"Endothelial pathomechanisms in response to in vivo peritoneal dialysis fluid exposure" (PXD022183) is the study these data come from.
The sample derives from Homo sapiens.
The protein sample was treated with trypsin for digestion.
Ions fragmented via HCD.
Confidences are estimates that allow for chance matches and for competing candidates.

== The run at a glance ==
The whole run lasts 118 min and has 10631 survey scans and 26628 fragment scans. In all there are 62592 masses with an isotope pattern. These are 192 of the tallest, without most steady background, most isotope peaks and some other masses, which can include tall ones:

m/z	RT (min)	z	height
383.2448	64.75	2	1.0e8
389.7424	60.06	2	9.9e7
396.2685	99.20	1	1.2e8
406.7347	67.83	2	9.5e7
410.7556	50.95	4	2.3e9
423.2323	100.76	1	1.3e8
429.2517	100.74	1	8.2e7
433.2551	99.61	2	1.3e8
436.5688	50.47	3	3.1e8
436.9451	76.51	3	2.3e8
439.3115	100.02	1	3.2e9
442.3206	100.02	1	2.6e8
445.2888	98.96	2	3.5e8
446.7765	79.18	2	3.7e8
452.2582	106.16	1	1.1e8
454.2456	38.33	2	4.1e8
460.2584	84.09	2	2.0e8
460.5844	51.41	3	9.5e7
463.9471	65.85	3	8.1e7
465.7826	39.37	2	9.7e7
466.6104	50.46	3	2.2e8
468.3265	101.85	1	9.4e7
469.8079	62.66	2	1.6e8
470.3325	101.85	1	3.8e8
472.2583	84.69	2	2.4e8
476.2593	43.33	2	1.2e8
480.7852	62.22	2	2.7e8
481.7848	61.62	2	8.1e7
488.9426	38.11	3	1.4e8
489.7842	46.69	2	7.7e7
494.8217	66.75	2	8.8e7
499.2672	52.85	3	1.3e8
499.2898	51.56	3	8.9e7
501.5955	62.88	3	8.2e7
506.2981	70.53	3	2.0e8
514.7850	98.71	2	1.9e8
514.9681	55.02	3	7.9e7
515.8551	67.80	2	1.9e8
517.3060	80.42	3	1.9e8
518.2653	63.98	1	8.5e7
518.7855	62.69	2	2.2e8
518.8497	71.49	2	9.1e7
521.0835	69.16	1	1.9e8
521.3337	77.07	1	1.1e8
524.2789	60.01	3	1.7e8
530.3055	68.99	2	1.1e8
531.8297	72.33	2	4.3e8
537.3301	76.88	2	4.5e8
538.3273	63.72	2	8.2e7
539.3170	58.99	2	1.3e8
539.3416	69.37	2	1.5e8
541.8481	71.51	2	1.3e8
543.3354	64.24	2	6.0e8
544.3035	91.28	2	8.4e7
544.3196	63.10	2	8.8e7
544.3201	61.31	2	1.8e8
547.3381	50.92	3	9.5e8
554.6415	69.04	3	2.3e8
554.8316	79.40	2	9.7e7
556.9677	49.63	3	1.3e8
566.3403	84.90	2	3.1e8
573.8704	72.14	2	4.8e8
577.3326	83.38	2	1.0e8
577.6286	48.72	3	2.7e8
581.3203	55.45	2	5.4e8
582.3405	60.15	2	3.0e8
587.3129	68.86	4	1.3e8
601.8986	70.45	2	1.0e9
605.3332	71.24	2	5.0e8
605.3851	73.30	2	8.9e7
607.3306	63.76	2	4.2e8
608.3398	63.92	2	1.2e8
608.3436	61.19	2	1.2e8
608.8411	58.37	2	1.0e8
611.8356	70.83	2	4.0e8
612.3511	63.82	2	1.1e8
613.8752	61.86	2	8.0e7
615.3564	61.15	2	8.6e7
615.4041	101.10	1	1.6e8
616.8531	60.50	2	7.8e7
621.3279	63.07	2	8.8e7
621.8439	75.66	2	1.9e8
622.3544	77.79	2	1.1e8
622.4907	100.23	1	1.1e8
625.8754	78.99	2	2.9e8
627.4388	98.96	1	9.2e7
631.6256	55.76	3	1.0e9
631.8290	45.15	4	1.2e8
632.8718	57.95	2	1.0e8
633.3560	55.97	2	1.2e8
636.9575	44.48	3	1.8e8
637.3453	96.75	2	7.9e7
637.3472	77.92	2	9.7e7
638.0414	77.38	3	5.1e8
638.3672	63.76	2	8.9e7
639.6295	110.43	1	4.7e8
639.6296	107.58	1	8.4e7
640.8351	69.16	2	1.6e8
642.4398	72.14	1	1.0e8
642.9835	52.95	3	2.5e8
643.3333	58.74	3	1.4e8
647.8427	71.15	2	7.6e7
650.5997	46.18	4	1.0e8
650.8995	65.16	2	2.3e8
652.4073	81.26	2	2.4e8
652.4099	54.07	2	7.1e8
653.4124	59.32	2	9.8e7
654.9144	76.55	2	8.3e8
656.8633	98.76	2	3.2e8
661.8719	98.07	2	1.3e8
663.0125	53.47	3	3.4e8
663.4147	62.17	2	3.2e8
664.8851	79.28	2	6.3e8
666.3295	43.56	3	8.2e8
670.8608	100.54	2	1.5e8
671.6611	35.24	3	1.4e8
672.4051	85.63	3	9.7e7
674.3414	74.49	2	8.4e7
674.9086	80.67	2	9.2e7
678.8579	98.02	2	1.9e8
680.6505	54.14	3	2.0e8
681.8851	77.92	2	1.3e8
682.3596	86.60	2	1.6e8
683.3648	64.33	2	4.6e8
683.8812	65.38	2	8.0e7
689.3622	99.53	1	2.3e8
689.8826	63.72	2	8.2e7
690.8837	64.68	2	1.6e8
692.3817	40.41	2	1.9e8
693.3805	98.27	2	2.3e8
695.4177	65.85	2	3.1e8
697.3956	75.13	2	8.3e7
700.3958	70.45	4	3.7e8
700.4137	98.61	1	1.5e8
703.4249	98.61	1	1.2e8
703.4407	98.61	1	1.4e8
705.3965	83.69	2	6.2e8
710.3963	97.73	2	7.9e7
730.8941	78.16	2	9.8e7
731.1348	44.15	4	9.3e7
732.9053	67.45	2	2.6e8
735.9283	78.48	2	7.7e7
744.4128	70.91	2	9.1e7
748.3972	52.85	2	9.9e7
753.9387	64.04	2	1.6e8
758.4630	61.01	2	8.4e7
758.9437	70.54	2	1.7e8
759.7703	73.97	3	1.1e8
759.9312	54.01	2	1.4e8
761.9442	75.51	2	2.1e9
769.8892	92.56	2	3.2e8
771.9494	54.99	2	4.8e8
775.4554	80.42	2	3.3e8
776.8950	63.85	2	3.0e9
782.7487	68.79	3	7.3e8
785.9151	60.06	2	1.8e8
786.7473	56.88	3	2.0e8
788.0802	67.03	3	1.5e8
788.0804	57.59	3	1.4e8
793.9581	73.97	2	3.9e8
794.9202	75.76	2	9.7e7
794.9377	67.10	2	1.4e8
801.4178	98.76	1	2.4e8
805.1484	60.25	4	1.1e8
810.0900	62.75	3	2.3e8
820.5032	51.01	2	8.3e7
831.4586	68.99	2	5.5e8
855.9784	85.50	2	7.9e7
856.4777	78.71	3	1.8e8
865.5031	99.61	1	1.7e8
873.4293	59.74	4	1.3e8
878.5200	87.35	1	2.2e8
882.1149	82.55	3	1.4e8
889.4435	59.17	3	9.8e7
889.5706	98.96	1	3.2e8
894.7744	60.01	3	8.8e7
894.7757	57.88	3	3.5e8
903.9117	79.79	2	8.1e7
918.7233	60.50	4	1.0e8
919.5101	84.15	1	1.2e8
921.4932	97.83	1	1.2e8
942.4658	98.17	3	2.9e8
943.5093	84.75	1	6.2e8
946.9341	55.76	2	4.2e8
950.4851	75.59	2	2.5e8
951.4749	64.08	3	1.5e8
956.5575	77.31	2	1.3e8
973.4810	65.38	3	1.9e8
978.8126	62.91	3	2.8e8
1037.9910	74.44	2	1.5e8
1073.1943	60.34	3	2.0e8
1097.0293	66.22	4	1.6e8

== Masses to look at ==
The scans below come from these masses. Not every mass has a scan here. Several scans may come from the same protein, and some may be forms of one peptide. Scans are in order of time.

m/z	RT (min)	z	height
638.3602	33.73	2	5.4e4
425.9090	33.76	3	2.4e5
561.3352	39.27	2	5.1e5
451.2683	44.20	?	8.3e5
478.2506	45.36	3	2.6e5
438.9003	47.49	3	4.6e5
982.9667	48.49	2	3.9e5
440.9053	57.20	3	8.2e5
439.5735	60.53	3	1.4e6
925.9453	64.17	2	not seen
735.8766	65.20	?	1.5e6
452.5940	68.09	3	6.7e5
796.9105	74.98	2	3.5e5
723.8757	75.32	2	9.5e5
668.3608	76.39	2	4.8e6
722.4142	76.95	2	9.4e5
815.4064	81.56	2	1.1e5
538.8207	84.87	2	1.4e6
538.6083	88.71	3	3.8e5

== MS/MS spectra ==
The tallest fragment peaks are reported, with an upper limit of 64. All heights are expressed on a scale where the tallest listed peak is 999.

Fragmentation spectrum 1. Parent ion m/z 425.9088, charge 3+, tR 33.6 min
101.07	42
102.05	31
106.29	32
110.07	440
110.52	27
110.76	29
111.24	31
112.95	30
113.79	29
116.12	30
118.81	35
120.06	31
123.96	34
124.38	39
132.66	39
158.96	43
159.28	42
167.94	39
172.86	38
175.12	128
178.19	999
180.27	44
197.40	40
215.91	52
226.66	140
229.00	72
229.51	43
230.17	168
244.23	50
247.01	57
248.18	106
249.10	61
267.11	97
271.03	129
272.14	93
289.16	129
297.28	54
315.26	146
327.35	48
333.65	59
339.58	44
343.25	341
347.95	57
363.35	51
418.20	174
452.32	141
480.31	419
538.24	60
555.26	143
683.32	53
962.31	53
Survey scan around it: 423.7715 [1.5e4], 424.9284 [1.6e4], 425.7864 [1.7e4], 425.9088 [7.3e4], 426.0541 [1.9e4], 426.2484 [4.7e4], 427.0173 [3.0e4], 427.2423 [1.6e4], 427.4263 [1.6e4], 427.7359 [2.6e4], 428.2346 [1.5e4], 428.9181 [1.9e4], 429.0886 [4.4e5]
Ions assigned: 175.12 is y1 +R; 289.16 is y2 +N; 418.20 is y3 +E; 555.26 is y4 +H; 683.32 is y5 +Q; 343.25 is b1 +(+229.16)-L; 480.31 is b2 +H; 272.14 is y2-NH3; 538.24 is y4-NH3; 333.65 is y5-NH3 2+; 315.26 is a1; 452.32 is a2; 249.10 is int(HE-H2O); 267.11 is int(HE); 101.07 is Q immonium; 102.05 is E immonium; 110.07 is H immonium; 230.17 is intact tag
First choice: (+229.16)-LHLQHENR [99%]
Protein: Adenylate cyclase type 6 (ADCY6, O43306)

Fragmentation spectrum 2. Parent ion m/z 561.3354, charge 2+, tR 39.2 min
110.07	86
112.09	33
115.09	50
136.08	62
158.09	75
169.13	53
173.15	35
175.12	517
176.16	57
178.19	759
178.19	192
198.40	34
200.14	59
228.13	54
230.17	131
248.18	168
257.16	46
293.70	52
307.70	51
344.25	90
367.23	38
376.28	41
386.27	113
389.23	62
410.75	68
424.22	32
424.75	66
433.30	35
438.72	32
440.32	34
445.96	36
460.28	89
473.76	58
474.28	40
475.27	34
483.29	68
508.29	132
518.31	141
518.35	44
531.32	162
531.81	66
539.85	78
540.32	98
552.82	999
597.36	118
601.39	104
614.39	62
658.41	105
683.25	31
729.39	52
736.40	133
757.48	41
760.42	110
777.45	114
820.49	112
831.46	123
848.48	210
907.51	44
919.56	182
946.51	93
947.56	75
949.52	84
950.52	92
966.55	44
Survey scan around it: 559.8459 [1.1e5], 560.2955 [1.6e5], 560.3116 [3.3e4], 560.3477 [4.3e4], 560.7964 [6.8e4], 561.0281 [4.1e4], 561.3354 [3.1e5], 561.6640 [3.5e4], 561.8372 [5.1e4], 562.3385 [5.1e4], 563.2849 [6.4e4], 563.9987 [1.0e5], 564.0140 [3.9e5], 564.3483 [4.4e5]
Ions assigned: 175.12 is y1 +R; 508.29 is y4 +YAV; 736.40 is y6 +VE; 386.27 is b1 +(+229.16)-R; 614.39 is b3 +VE; 777.45 is b4 +Y; 389.23 is b4 2+; 848.48 is b5 +A; 424.75 is b5 2+; 947.56 is b6 +V; 474.28 is b6 2+; 158.09 is y1-NH3; 257.16 is y2-NH3; 597.36 is b3-NH3; 760.42 is b4-NH3; 831.46 is b5-NH3; 820.49 is a5; 919.56 is a6; 552.82 is p-NH3 2+; 112.09 is R-NH3 immonium; 136.08 is Y immonium; 230.17 is intact tag
First choice: (+229.16)-RVEYAVR [85%]
Protein: Alanine aminotransferase 1 (GPT, P24298)

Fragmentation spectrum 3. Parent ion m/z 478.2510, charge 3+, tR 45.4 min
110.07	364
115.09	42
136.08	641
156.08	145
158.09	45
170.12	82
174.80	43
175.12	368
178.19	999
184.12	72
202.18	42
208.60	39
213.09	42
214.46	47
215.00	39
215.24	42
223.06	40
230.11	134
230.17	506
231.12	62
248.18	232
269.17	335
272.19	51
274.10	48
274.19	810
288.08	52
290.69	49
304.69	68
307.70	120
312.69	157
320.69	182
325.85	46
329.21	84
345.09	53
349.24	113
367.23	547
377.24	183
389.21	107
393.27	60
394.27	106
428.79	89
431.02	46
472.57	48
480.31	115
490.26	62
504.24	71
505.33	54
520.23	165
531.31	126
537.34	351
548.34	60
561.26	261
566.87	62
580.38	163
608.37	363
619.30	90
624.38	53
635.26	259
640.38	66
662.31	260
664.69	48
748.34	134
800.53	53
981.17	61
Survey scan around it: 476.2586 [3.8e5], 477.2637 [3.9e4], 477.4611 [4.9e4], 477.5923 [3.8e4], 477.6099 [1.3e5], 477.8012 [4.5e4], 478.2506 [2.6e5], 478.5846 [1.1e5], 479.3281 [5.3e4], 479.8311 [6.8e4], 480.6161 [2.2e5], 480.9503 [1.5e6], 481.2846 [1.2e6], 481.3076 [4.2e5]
Ions assigned: 175.12 is y1 +R; 274.19 is y2 +V; 389.21 is y3 +D; 504.24 is y4 +D; 561.26 is y5 +G; 662.31 is y6 +T; 367.23 is b1 +(+229.16)-H; 184.12 is b1 2+; 480.31 is b2 +L; 537.34 is b3 +G; 269.17 is b3 2+; 608.37 is b4 +A; 304.69 is b4 2+; 158.09 is y1-NH3; 580.38 is a4; 472.57 is p-NH3 3+; 274.10 is int(TGD); 288.08 is int(GDD); 110.07 is H immonium; 136.08 is Y immonium; 230.17 is intact tag
First choice: (+229.16)-HLGAYTGDDVR [99%]
Protein: Tryptase beta-2 (TPSB2, P20231) (or a close relative)

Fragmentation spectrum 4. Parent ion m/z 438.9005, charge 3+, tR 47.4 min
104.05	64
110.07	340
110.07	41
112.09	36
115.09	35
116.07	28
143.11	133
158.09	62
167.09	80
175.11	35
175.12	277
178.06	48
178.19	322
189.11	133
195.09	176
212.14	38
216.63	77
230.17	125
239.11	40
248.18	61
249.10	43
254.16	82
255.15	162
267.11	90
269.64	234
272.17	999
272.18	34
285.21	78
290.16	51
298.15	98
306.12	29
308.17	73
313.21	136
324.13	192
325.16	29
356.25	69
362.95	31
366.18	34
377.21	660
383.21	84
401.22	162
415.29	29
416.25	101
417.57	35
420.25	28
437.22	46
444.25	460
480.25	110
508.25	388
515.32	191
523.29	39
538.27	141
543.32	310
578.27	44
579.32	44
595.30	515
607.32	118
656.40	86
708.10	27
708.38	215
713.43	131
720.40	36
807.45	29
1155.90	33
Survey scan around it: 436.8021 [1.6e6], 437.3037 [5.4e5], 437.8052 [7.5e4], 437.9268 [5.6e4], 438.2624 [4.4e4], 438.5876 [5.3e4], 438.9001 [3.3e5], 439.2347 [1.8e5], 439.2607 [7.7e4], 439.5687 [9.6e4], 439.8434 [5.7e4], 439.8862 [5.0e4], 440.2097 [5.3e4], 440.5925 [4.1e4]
Ions assigned: 175.12 is y1 +R; 272.17 is y2 +P; 401.22 is y3 +E; 538.27 is y4 +H; 269.64 is y4 2+; 595.30 is y5 +G; 298.15 is y5 2+; 708.38 is y6 +L; 807.45 is y7 +V; 377.21 is b1 +(+229.16)-M(+15.99); 508.25 is b2 +M; 607.32 is b3 +V; 720.40 is b4 +L; 158.09 is y1-NH3; 254.16 is y2-H2O; 255.15 is y2-NH3; 383.21 is y3-H2O; 578.27 is y5-NH3; 444.25 is b2-CH4SO; 543.32 is b3-CH4SO; 656.40 is b4-CH4SO; 713.43 is b5-CH4SO; 480.25 is a2; 579.32 is a3; 417.57 is p-CH4SO 3+; 167.09 is int(GH-CO); 195.09 is int(GH); 239.11 is int(HE-CO); 249.10 is int(HE-H2O); 267.11 is int(HE); 306.12 is int(GHE-H2O); 308.17 is int(LGH); 324.13 is int(GHE); 437.22 is int(LGHE); 104.05 is M immonium; 110.07 is H immonium; 112.09 is R-NH3 immonium; 230.17 is intact tag
First choice: (+229.16)-M(+15.99)MVLGHEPR [98%]
Protein: 26S proteasome non-ATPase regulatory subunit 14 (PSMD14, O00487)

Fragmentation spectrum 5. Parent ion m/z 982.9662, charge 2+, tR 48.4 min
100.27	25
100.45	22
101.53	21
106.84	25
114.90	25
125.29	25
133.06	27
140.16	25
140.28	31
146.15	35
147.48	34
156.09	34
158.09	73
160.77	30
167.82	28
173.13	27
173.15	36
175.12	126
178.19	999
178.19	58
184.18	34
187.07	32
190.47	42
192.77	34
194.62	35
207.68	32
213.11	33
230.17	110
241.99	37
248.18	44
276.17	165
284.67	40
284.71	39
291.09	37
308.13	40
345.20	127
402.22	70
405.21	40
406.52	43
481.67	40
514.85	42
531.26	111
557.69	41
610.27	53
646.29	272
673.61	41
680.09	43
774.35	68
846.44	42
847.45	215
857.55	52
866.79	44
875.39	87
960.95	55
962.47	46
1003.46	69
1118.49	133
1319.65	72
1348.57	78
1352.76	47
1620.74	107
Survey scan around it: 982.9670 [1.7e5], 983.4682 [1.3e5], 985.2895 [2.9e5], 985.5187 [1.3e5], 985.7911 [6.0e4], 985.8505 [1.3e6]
Ions assigned: 175.12 is y1 +R; 276.17 is y2 +T; 405.21 is y3 +E; 847.45 is y7; 962.47 is y8 +D; 1319.65 is y11 +QTQ; 1620.74 is y14 +GED; 345.20 is b1 +(+229.16)-D; 402.22 is b2 +G; 531.26 is b3 +E; 646.29 is b4 +D; 774.35 is b5 +Q; 875.39 is b6 +T; 1003.46 is b7 +Q; 1118.49 is b8 +D; 1348.57 is b10 +TE; 158.09 is y1-NH3; 187.07 is int(GE); 230.17 is intact tag
First choice: (+229.16)-DGEDQTQDTELVETR [99%]
Protein: HLA class I histocompatibility antigen, A alpha chain (HLA-A, P04439) (or a close relative)

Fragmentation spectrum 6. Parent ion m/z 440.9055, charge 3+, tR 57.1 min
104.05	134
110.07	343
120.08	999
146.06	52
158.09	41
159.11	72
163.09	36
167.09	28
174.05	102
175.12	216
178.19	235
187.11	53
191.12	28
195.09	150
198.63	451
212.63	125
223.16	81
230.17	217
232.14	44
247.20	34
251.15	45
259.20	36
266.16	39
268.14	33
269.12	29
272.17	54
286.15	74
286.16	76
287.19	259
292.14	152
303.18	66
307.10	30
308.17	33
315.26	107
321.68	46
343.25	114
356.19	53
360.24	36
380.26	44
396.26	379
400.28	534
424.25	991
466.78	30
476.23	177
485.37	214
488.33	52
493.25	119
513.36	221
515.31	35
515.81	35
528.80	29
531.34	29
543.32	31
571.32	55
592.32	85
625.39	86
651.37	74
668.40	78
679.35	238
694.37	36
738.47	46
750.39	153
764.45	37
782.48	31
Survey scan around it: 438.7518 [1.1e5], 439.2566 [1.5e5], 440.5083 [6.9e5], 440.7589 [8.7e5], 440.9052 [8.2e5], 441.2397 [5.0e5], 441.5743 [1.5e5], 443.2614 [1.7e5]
Ions assigned: 175.12 is y1 +R; 303.18 is y2 +Q; 493.25 is y3 +W(+3.99); 592.32 is y4 +V; 679.35 is y5 +S; 750.39 is y6 +A; 287.19 is b1 +(+229.16)-G; 424.25 is b2 +H; 212.63 is b2 2+; 571.32 is b3 +F; 286.16 is b3 2+; 321.68 is b4 2+ +A; 158.09 is y1-NH3; 286.15 is y2-NH3; 476.23 is y3-NH3; 356.19 is b5-H2O 2+; 259.20 is a1; 396.26 is a2; 543.32 is a3; 159.11 is int(SV-CO); 187.11 is int(SV); 110.07 is H immonium; 120.08 is F immonium; 230.17 is intact tag
First choice: (+229.16)-GHFASVW(+3.99)QR [90%]
Protein: Aspartyl/asparaginyl beta-hydroxylase (ASPH, Q12797)

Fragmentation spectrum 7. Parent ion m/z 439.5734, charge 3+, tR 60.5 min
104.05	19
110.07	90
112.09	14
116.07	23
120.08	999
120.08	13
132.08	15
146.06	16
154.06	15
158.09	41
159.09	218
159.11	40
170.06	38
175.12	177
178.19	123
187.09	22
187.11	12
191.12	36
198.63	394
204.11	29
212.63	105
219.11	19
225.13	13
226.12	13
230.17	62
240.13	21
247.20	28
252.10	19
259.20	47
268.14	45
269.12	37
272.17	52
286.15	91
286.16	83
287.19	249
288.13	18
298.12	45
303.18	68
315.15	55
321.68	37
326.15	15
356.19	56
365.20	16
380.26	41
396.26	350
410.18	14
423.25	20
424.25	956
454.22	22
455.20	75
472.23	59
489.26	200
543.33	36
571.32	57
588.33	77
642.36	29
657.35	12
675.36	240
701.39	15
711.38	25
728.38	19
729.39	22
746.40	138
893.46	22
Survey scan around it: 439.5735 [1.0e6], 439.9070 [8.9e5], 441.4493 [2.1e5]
Compared with scan 6, the neutral mass is about 4.00 Da lighter. Recurring here: that scan's b1, b2, b2 2+, b3, b3 2+, b4 2+, y1 and y2. Moved by the same mass: scan 6's y3 to 489.26, y4 to 588.33, y5 to 675.36, y6 to 746.40.
Ions assigned: 175.12 is y1 +R; 303.18 is y2 +Q; 489.26 is y3 +W; 588.33 is y4 +V; 675.36 is y5 +S; 746.40 is y6 +A; 893.46 is y7 +F; 287.19 is b1 +(+229.16)-G; 424.25 is b2 +H; 212.63 is b2 2+; 571.32 is b3 +F; 286.16 is b3 2+; 642.36 is b4 +A; 321.68 is b4 2+; 729.39 is b5 +S; 365.20 is b5 2+; 158.09 is y1-NH3; 286.15 is y2-NH3; 472.23 is y3-NH3; 657.35 is y5-H2O; 728.38 is y6-H2O; 711.38 is b5-H2O; 356.19 is b5-H2O 2+; 259.20 is a1; 396.26 is a2; 543.33 is a3; 701.39 is a5; 159.11 is int(SV-CO); 187.11 is int(SV); 191.12 is int(FA-CO); 219.11 is int(FA); 315.15 is int(WQ); 110.07 is H immonium; 112.09 is R-NH3 immonium; 120.08 is F immonium; 159.09 is W immonium; 230.17 is intact tag
First choice: (+229.16)-GHFASVWQR [99%]
Protein: Aspartyl/asparaginyl beta-hydroxylase (ASPH, Q12797)

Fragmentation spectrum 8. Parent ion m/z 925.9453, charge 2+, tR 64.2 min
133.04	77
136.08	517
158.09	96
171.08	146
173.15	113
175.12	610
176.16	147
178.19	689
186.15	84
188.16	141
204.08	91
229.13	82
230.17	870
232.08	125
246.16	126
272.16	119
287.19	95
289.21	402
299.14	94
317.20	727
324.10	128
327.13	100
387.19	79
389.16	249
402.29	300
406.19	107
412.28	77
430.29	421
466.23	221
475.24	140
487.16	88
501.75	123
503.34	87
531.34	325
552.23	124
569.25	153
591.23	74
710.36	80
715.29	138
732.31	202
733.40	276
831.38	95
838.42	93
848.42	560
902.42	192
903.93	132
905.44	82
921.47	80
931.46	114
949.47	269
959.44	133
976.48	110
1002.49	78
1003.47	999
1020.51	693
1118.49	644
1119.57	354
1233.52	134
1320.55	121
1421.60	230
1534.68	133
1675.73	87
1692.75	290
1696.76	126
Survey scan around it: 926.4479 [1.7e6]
Ions assigned: 175.12 is y1 +R; 246.16 is y2 +A; 406.19 is y3 +C(+57.02); 569.25 is y4 +Y; 732.31 is y5 +Y; 831.38 is y6 +V; 902.42 is y7 +A; 1118.49 is y9 +ES; 1233.52 is y10 +D; 1320.55 is y11 +S; 1421.60 is y12 +T; 1534.68 is y13 +L; 317.20 is b1 +(+229.16)-S; 430.29 is b2 +L; 531.34 is b3 +T; 733.40 is b5 +SD; 949.47 is b7 +ES; 1020.51 is b8 +A; 1119.57 is b9 +V; 158.09 is y1-NH3; 229.13 is y2-NH3; 389.16 is y3-NH3; 552.23 is y4-NH3; 715.29 is y5-NH3; 412.28 is b2-H2O; 931.46 is b7-H2O; 1002.49 is b8-H2O; 289.21 is a1; 402.29 is a2; 503.34 is a3; 921.47 is a7; 204.08 is int(C(+57.02)A-CO); 232.08 is int(C(+57.02)A); 299.14 is int(YY-CO); 324.10 is int(YC(+57.02)); 327.13 is int(YY); 387.19 is int(ESAV); 487.16 is int(YYC(+57.02)); 133.04 is C(cam) immonium; 136.08 is Y immonium; 230.17 is intact tag
First choice: (+229.16)-SLTSDESAVYYC(+57.02)AR [45%]; or (+229.16)-SLTSEDSAVYYC(+57.02)AR [30%]

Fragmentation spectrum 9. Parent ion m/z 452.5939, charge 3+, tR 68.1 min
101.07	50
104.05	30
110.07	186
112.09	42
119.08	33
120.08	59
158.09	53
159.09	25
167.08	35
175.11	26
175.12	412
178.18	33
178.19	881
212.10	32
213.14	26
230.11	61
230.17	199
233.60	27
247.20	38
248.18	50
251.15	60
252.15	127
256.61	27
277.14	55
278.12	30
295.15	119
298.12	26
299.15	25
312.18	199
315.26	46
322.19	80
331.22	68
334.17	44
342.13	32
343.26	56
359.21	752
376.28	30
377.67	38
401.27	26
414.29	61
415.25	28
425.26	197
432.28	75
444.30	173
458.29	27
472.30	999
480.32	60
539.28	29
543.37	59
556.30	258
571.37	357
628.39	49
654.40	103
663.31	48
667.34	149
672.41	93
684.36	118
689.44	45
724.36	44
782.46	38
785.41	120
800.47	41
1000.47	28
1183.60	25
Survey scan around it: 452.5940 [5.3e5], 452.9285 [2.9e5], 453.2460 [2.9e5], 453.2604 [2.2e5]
Ions assigned: 175.12 is y1 +R; 312.18 is y2 +H; 425.26 is y3 +I; 213.14 is y3 2+; 556.30 is y4 +M; 684.36 is y5 +Q; 785.41 is y6 +T; 359.21 is b1 +(+229.16)-E; 472.30 is b2 +L; 571.37 is b3 +V; 672.41 is b4 +T; 800.47 is b5 +Q; 158.09 is y1-NH3; 295.15 is y2-NH3; 539.28 is y4-NH3; 667.34 is y5-NH3; 334.17 is y5-NH3 2+; 654.40 is b4-H2O; 782.46 is b5-H2O; 331.22 is a1; 444.30 is a2; 543.37 is a3; 212.10 is int(TQ-H2O); 230.11 is int(TQ); 251.15 is int(IH); 101.07 is Q immonium; 104.05 is M immonium; 110.07 is H immonium; 112.09 is R-NH3 immonium; 230.17 is intact tag
First choice: (+229.16)-ELVTQMIHR [99%]
Protein: Phosphoinositide 3-kinase regulatory subunit 4 (PIK3R4, Q99570)

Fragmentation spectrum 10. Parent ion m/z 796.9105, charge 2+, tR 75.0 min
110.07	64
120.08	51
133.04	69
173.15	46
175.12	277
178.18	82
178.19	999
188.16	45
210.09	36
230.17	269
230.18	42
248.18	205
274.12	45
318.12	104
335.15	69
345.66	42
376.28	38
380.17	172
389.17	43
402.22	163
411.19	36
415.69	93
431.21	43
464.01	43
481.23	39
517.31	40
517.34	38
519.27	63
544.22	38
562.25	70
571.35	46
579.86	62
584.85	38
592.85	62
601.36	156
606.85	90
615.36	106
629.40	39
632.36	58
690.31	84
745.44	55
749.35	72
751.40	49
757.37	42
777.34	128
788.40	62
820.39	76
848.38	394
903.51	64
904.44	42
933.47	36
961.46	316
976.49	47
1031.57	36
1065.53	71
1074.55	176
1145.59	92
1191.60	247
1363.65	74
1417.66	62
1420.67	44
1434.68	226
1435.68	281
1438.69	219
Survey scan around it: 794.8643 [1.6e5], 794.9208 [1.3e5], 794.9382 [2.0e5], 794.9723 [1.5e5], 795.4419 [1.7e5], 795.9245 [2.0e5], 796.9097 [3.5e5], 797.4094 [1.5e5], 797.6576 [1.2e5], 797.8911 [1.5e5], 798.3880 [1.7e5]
Ions assigned: 175.12 is y1 +R; 335.15 is y2 +C(+57.02); 519.27 is y4 +AL; 632.36 is y5 +L; 745.44 is y6 +L; 903.51 is y8 +SA; 1031.57 is y9 +Q; 1191.60 is y10 +C(+57.02); 402.22 is b2 +(+229.16)-GD; 562.25 is b3 +C(+57.02); 690.31 is b4 +Q; 777.34 is b5 +S; 848.38 is b6 +A; 961.46 is b7 +L; 1074.55 is b8 +L; 1145.59 is b9 +A; 318.12 is y2-NH3; 431.21 is y3-NH3; 749.35 is a5; 820.39 is a6; 933.47 is a7; 788.40 is p-NH3 2+; 133.04 is C(cam) immonium; 230.17 is intact tag
First choice: (+229.16)-GDC(+57.02)QSALLALC(+57.02)R [99%]
Protein: Annexin A9 (ANXA9, O76027)

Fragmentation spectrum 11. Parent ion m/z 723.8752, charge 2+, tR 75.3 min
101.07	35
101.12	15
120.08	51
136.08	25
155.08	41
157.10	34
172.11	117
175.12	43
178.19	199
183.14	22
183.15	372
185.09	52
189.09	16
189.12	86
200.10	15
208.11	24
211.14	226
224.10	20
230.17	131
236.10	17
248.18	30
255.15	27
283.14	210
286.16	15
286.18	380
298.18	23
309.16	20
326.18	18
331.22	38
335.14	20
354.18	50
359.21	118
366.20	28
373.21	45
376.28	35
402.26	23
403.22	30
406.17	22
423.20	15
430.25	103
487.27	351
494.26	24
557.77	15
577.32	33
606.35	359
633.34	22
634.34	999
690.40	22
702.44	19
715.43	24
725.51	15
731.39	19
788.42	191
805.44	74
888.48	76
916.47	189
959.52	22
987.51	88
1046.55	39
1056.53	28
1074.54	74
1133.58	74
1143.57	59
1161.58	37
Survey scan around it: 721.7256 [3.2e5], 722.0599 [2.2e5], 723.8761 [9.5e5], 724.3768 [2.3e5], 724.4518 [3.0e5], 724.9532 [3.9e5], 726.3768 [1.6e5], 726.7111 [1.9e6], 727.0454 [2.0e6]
Ions assigned: 189.12 is y2 +LG; 286.18 is y3 +P; 373.21 is y4 +S; 359.21 is b1 +(+229.16)-E; 430.25 is b2 +A; 487.27 is b3 +G; 634.34 is b4 +F; 731.39 is b5 +P; 788.42 is b6 +G; 916.47 is b7 +Q; 987.51 is b8 +A; 1074.54 is b9 +S; 1161.58 is b10 +S; 1056.53 is b9-H2O; 1143.57 is b10-H2O; 331.22 is a1; 402.26 is a2; 606.35 is a4; 888.48 is a7; 959.52 is a8; 1046.55 is a9; 1133.58 is a10; 155.08 is int(PG); 157.10 is int(SP-CO); 172.11 is int(QA-CO); 183.15 is int(PL-CO); 185.09 is int(SP); 200.10 is int(QA); 211.14 is int(PL); 283.14 is int(PGQ); 298.18 is int(SPL); 354.18 is int(PGQA); 101.07 is Q immonium; 120.08 is F immonium; 230.17 is intact tag
First choice: (+229.16)-EAGFPGQASSPLG [99%]
Protein: Atypical kinase COQ8A, mitochondrial (COQ8A, Q8NI60)

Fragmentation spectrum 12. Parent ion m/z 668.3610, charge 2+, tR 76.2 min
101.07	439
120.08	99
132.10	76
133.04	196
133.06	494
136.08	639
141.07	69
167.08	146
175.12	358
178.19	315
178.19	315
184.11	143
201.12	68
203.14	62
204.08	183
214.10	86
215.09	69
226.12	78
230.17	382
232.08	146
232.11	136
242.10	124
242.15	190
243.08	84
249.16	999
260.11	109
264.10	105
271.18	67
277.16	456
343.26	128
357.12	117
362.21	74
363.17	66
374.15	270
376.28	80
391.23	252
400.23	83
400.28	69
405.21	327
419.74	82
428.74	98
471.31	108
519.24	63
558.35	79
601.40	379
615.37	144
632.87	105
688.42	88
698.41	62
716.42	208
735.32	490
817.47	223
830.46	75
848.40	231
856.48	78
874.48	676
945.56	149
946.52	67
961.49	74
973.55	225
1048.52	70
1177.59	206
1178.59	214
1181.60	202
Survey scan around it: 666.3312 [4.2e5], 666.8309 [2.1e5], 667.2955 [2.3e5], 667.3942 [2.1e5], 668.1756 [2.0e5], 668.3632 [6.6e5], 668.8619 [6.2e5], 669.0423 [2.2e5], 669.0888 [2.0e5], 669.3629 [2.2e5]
Ions assigned: 175.12 is y1 +R; 601.40 is y5; 946.52 is y8 +ETD; 519.24 is b2 +(+229.16)-C(+57.02)E; 735.32 is b4 +TD; 848.40 is b5 +L; 961.49 is b6 +L; 1048.52 is b7 +S; 271.18 is y2-NH3; 362.21 is a1; 133.04 is C(cam) immonium; 230.17 is intact tag
First choice: (+229.16)-C(+57.02)ETDLLSIR [99%]
Protein: Annexin A9 (ANXA9, O76027)

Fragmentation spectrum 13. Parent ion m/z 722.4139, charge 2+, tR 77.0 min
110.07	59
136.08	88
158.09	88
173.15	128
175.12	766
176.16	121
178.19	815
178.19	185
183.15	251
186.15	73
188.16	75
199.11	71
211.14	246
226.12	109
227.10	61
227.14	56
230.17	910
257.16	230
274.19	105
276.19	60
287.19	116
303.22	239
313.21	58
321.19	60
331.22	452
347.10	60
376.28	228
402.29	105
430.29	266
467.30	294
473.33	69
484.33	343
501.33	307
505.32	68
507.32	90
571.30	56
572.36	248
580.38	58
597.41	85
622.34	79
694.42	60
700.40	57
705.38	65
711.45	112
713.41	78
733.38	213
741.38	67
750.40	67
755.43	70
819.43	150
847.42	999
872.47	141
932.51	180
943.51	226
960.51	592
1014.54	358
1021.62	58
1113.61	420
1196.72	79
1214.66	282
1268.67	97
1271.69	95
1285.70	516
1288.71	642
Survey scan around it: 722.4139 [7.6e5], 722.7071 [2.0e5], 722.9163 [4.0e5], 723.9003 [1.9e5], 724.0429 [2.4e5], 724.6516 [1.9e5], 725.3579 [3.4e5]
Ions assigned: 175.12 is y1 +R; 274.19 is y2 +V; 484.33 is y4 +PI; 597.41 is y5 +L; 872.47 is y7 +C(+57.02)N(+0.98); 943.51 is y8 +A; 1014.54 is y9 +A; 1113.61 is y10 +V; 331.22 is b1 +(+229.16)-T; 430.29 is b2 +V; 501.33 is b3 +A; 572.36 is b4 +A; 847.42 is b6 +C(+57.02)N(+0.98); 960.51 is b7 +L; 158.09 is y1-NH3; 257.16 is y2-NH3; 467.30 is y4-NH3; 580.38 is y5-NH3; 303.22 is a1; 402.29 is a2; 473.33 is a3; 819.43 is a6; 932.51 is a7; 713.41 is p-H2O 2+; 183.15 is int(LP-CO); 211.14 is int(LP); 347.10 is int(AC(+57.02)N(+0.98)); 230.17 is intact tag
First choice: (+229.16)-TVAAC(+57.02)N(+0.98)LPIVR [99%]
Protein: Protein AMBP (AMBP, P02760)

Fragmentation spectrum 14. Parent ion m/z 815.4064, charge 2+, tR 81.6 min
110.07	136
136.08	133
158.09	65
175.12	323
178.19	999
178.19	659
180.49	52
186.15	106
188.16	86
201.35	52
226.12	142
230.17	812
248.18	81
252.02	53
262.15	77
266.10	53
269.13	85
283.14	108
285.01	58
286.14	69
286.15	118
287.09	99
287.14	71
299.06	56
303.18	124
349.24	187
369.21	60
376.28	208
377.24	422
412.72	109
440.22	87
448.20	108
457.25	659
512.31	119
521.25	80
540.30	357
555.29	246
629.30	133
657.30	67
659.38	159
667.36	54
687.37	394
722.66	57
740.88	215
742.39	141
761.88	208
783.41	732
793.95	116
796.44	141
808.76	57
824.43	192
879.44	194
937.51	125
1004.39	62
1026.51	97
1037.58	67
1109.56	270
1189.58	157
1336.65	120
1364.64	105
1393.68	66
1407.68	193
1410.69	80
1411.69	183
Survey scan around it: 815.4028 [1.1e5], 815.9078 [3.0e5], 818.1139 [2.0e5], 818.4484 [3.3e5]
Ions assigned: 175.12 is y1 +R; 303.18 is y2 +Q; 521.25 is y4 +AM(+15.99); 377.24 is b1 +(+229.16)-F; 540.30 is b2 +Y; 687.37 is b3 +F; 824.43 is b4 +H; 937.51 is b5 +L; 1109.56 is b7 +GD; 555.29 is b7 2+; 158.09 is y1-NH3; 286.15 is y2-NH3; 457.25 is y4-CH4SO; 629.30 is y6-CH4SO; 742.39 is y7-CH4SO; 879.44 is y8-CH4SO; 1026.51 is y9-CH4SO; 1189.58 is y10-CH4SO; 349.24 is a1; 512.31 is a2; 659.38 is a3; 796.44 is a4; 783.41 is p-CH4SO 2+; 286.14 is int(LGD); 448.20 is int(YFH); 110.07 is H immonium; 136.08 is Y immonium; 230.17 is intact tag
First choice: (+229.16)-FYFHLGDAM(+15.99)QR [99%]
Protein: Aspartyl/asparaginyl beta-hydroxylase (ASPH, Q12797)

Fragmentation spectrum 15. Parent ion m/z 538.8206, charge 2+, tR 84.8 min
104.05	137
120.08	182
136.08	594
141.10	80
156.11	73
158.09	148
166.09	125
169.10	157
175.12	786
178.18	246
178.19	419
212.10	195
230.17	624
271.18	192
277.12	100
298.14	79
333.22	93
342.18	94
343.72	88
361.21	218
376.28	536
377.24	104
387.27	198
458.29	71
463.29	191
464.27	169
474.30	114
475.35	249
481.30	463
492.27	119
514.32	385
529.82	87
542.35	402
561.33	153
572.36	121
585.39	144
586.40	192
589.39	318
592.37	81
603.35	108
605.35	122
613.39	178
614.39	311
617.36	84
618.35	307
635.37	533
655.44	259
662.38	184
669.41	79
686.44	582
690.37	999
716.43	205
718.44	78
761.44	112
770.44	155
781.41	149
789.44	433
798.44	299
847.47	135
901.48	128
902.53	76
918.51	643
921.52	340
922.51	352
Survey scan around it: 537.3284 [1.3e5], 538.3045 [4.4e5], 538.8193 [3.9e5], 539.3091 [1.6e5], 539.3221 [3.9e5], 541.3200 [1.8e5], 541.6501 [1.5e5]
Ions assigned: 175.12 is y1 +R; 387.27 is y3 +VL; 603.35 is y5 +SE; 716.43 is y6 +L; 361.21 is b1 +(+229.16)-M; 474.30 is b2 +L; 561.33 is b3 +S; 690.37 is b4 +E; 789.44 is b5 +V; 902.53 is b6 +L; 158.09 is y1-NH3; 271.18 is y2-NH3; 333.22 is a1; 662.38 is a4; 761.44 is a5; 529.82 is p-H2O 2+; 104.05 is M immonium; 230.17 is intact tag
First choice: (+229.16)-MLSEVLR [98%]
Protein: Platelet endothelial cell adhesion molecule (PECAM1, P16284)

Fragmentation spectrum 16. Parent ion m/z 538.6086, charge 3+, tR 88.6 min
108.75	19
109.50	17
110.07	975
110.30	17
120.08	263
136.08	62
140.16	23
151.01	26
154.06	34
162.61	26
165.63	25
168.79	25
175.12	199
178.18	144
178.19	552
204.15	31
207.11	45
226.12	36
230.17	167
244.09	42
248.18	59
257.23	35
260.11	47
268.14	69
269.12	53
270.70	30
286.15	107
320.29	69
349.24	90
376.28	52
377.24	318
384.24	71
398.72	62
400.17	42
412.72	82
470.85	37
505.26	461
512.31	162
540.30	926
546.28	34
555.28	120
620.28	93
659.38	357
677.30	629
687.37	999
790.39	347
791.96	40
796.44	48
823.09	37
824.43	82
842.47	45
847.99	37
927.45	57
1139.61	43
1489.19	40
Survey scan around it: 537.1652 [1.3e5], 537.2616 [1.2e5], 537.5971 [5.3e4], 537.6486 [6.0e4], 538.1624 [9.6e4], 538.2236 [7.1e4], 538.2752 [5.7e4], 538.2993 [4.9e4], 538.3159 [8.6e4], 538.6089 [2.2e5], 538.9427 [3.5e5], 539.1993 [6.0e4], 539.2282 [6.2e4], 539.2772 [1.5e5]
Against scan 14, the neutral mass is about 15.99 Da lighter. The peaks in common include that scan's b1, b2, b3, b4, b7 2+ and y1. Shifted by that mass: that scan's y4 to 505.26.
Ions assigned: 175.12 is y1 +R; 505.26 is y4 +AMQ; 620.28 is y5 +D; 677.30 is y6 +G; 790.39 is y7 +L; 927.45 is y8 +H; 377.24 is b1 +(+229.16)-F; 540.30 is b2 +Y; 687.37 is b3 +F; 824.43 is b4 +H; 412.72 is b4 2+; 555.28 is b7 2+ +LGD; 286.15 is y2-NH3; 546.28 is b7-H2O 2+; 349.24 is a1; 512.31 is a2; 659.38 is a3; 796.44 is a4; 244.09 is int(GDA); 260.11 is int(MQ); 110.07 is H immonium; 120.08 is F immonium; 136.08 is Y immonium; 230.17 is intact tag
First choice: (+229.16)-FYFHLGDAMQR [99%]
Protein: Aspartyl/asparaginyl beta-hydroxylase (ASPH, Q12797)

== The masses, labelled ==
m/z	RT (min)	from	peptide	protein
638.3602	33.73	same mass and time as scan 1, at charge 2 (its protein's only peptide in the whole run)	(+229.16)-LHLQHENR	ADCY6 (rests on one peptide)
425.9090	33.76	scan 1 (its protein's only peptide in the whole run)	(+229.16)-LHLQHENR	ADCY6 (rests on one peptide)
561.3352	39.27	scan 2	(+229.16)-RVEYAVR	GPT
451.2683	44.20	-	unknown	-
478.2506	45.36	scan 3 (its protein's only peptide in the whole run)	(+229.16)-HLGAYTGDDVR	TPSB2 (or a close relative) (rests on one peptide)
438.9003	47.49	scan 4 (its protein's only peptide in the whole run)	(+229.16)-M(+15.99)MVLGHEPR	PSMD14 (rests on one peptide)
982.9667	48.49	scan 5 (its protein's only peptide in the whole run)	(+229.16)-DGEDQTQDTELVETR	HLA-A (or a close relative) (rests on one peptide)
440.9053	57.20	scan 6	(+229.16)-GHFASVW(+3.99)QR	ASPH
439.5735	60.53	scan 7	(+229.16)-GHFASVWQR	ASPH
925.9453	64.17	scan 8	(+229.16)-SLTSDESAVYYC(+57.02)AR (only a guess)	-
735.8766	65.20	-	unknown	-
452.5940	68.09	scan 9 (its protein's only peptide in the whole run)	(+229.16)-ELVTQMIHR	PIK3R4 (rests on one peptide)
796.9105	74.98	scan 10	(+229.16)-GDC(+57.02)QSALLALC(+57.02)R	ANXA9
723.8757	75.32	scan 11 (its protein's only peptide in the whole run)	(+229.16)-EAGFPGQASSPLG	COQ8A (rests on one peptide)
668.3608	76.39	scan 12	(+229.16)-C(+57.02)ETDLLSIR	ANXA9
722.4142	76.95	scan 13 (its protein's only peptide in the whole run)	(+229.16)-TVAAC(+57.02)N(+0.98)LPIVR	AMBP (rests on one peptide)
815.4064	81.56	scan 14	(+229.16)-FYFHLGDAM(+15.99)QR	ASPH
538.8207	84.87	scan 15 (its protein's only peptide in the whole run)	(+229.16)-MLSEVLR	PECAM1 (rests on one peptide)
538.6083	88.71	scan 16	(+229.16)-FYFHLGDAMQR	ASPH

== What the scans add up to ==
- Scans 6, 7, 14 and 16: 2 peptides of Aspartyl/asparaginyl beta-hydroxylase (ASPH, Q12797). These scans cover residues 527-537 and 554-562 of its 758 residues.
- Scans 10 and 12: 2 peptides of Annexin A9 (ANXA9, O76027). These scans cover residues 301-309 and 330-341 of its 345 residues.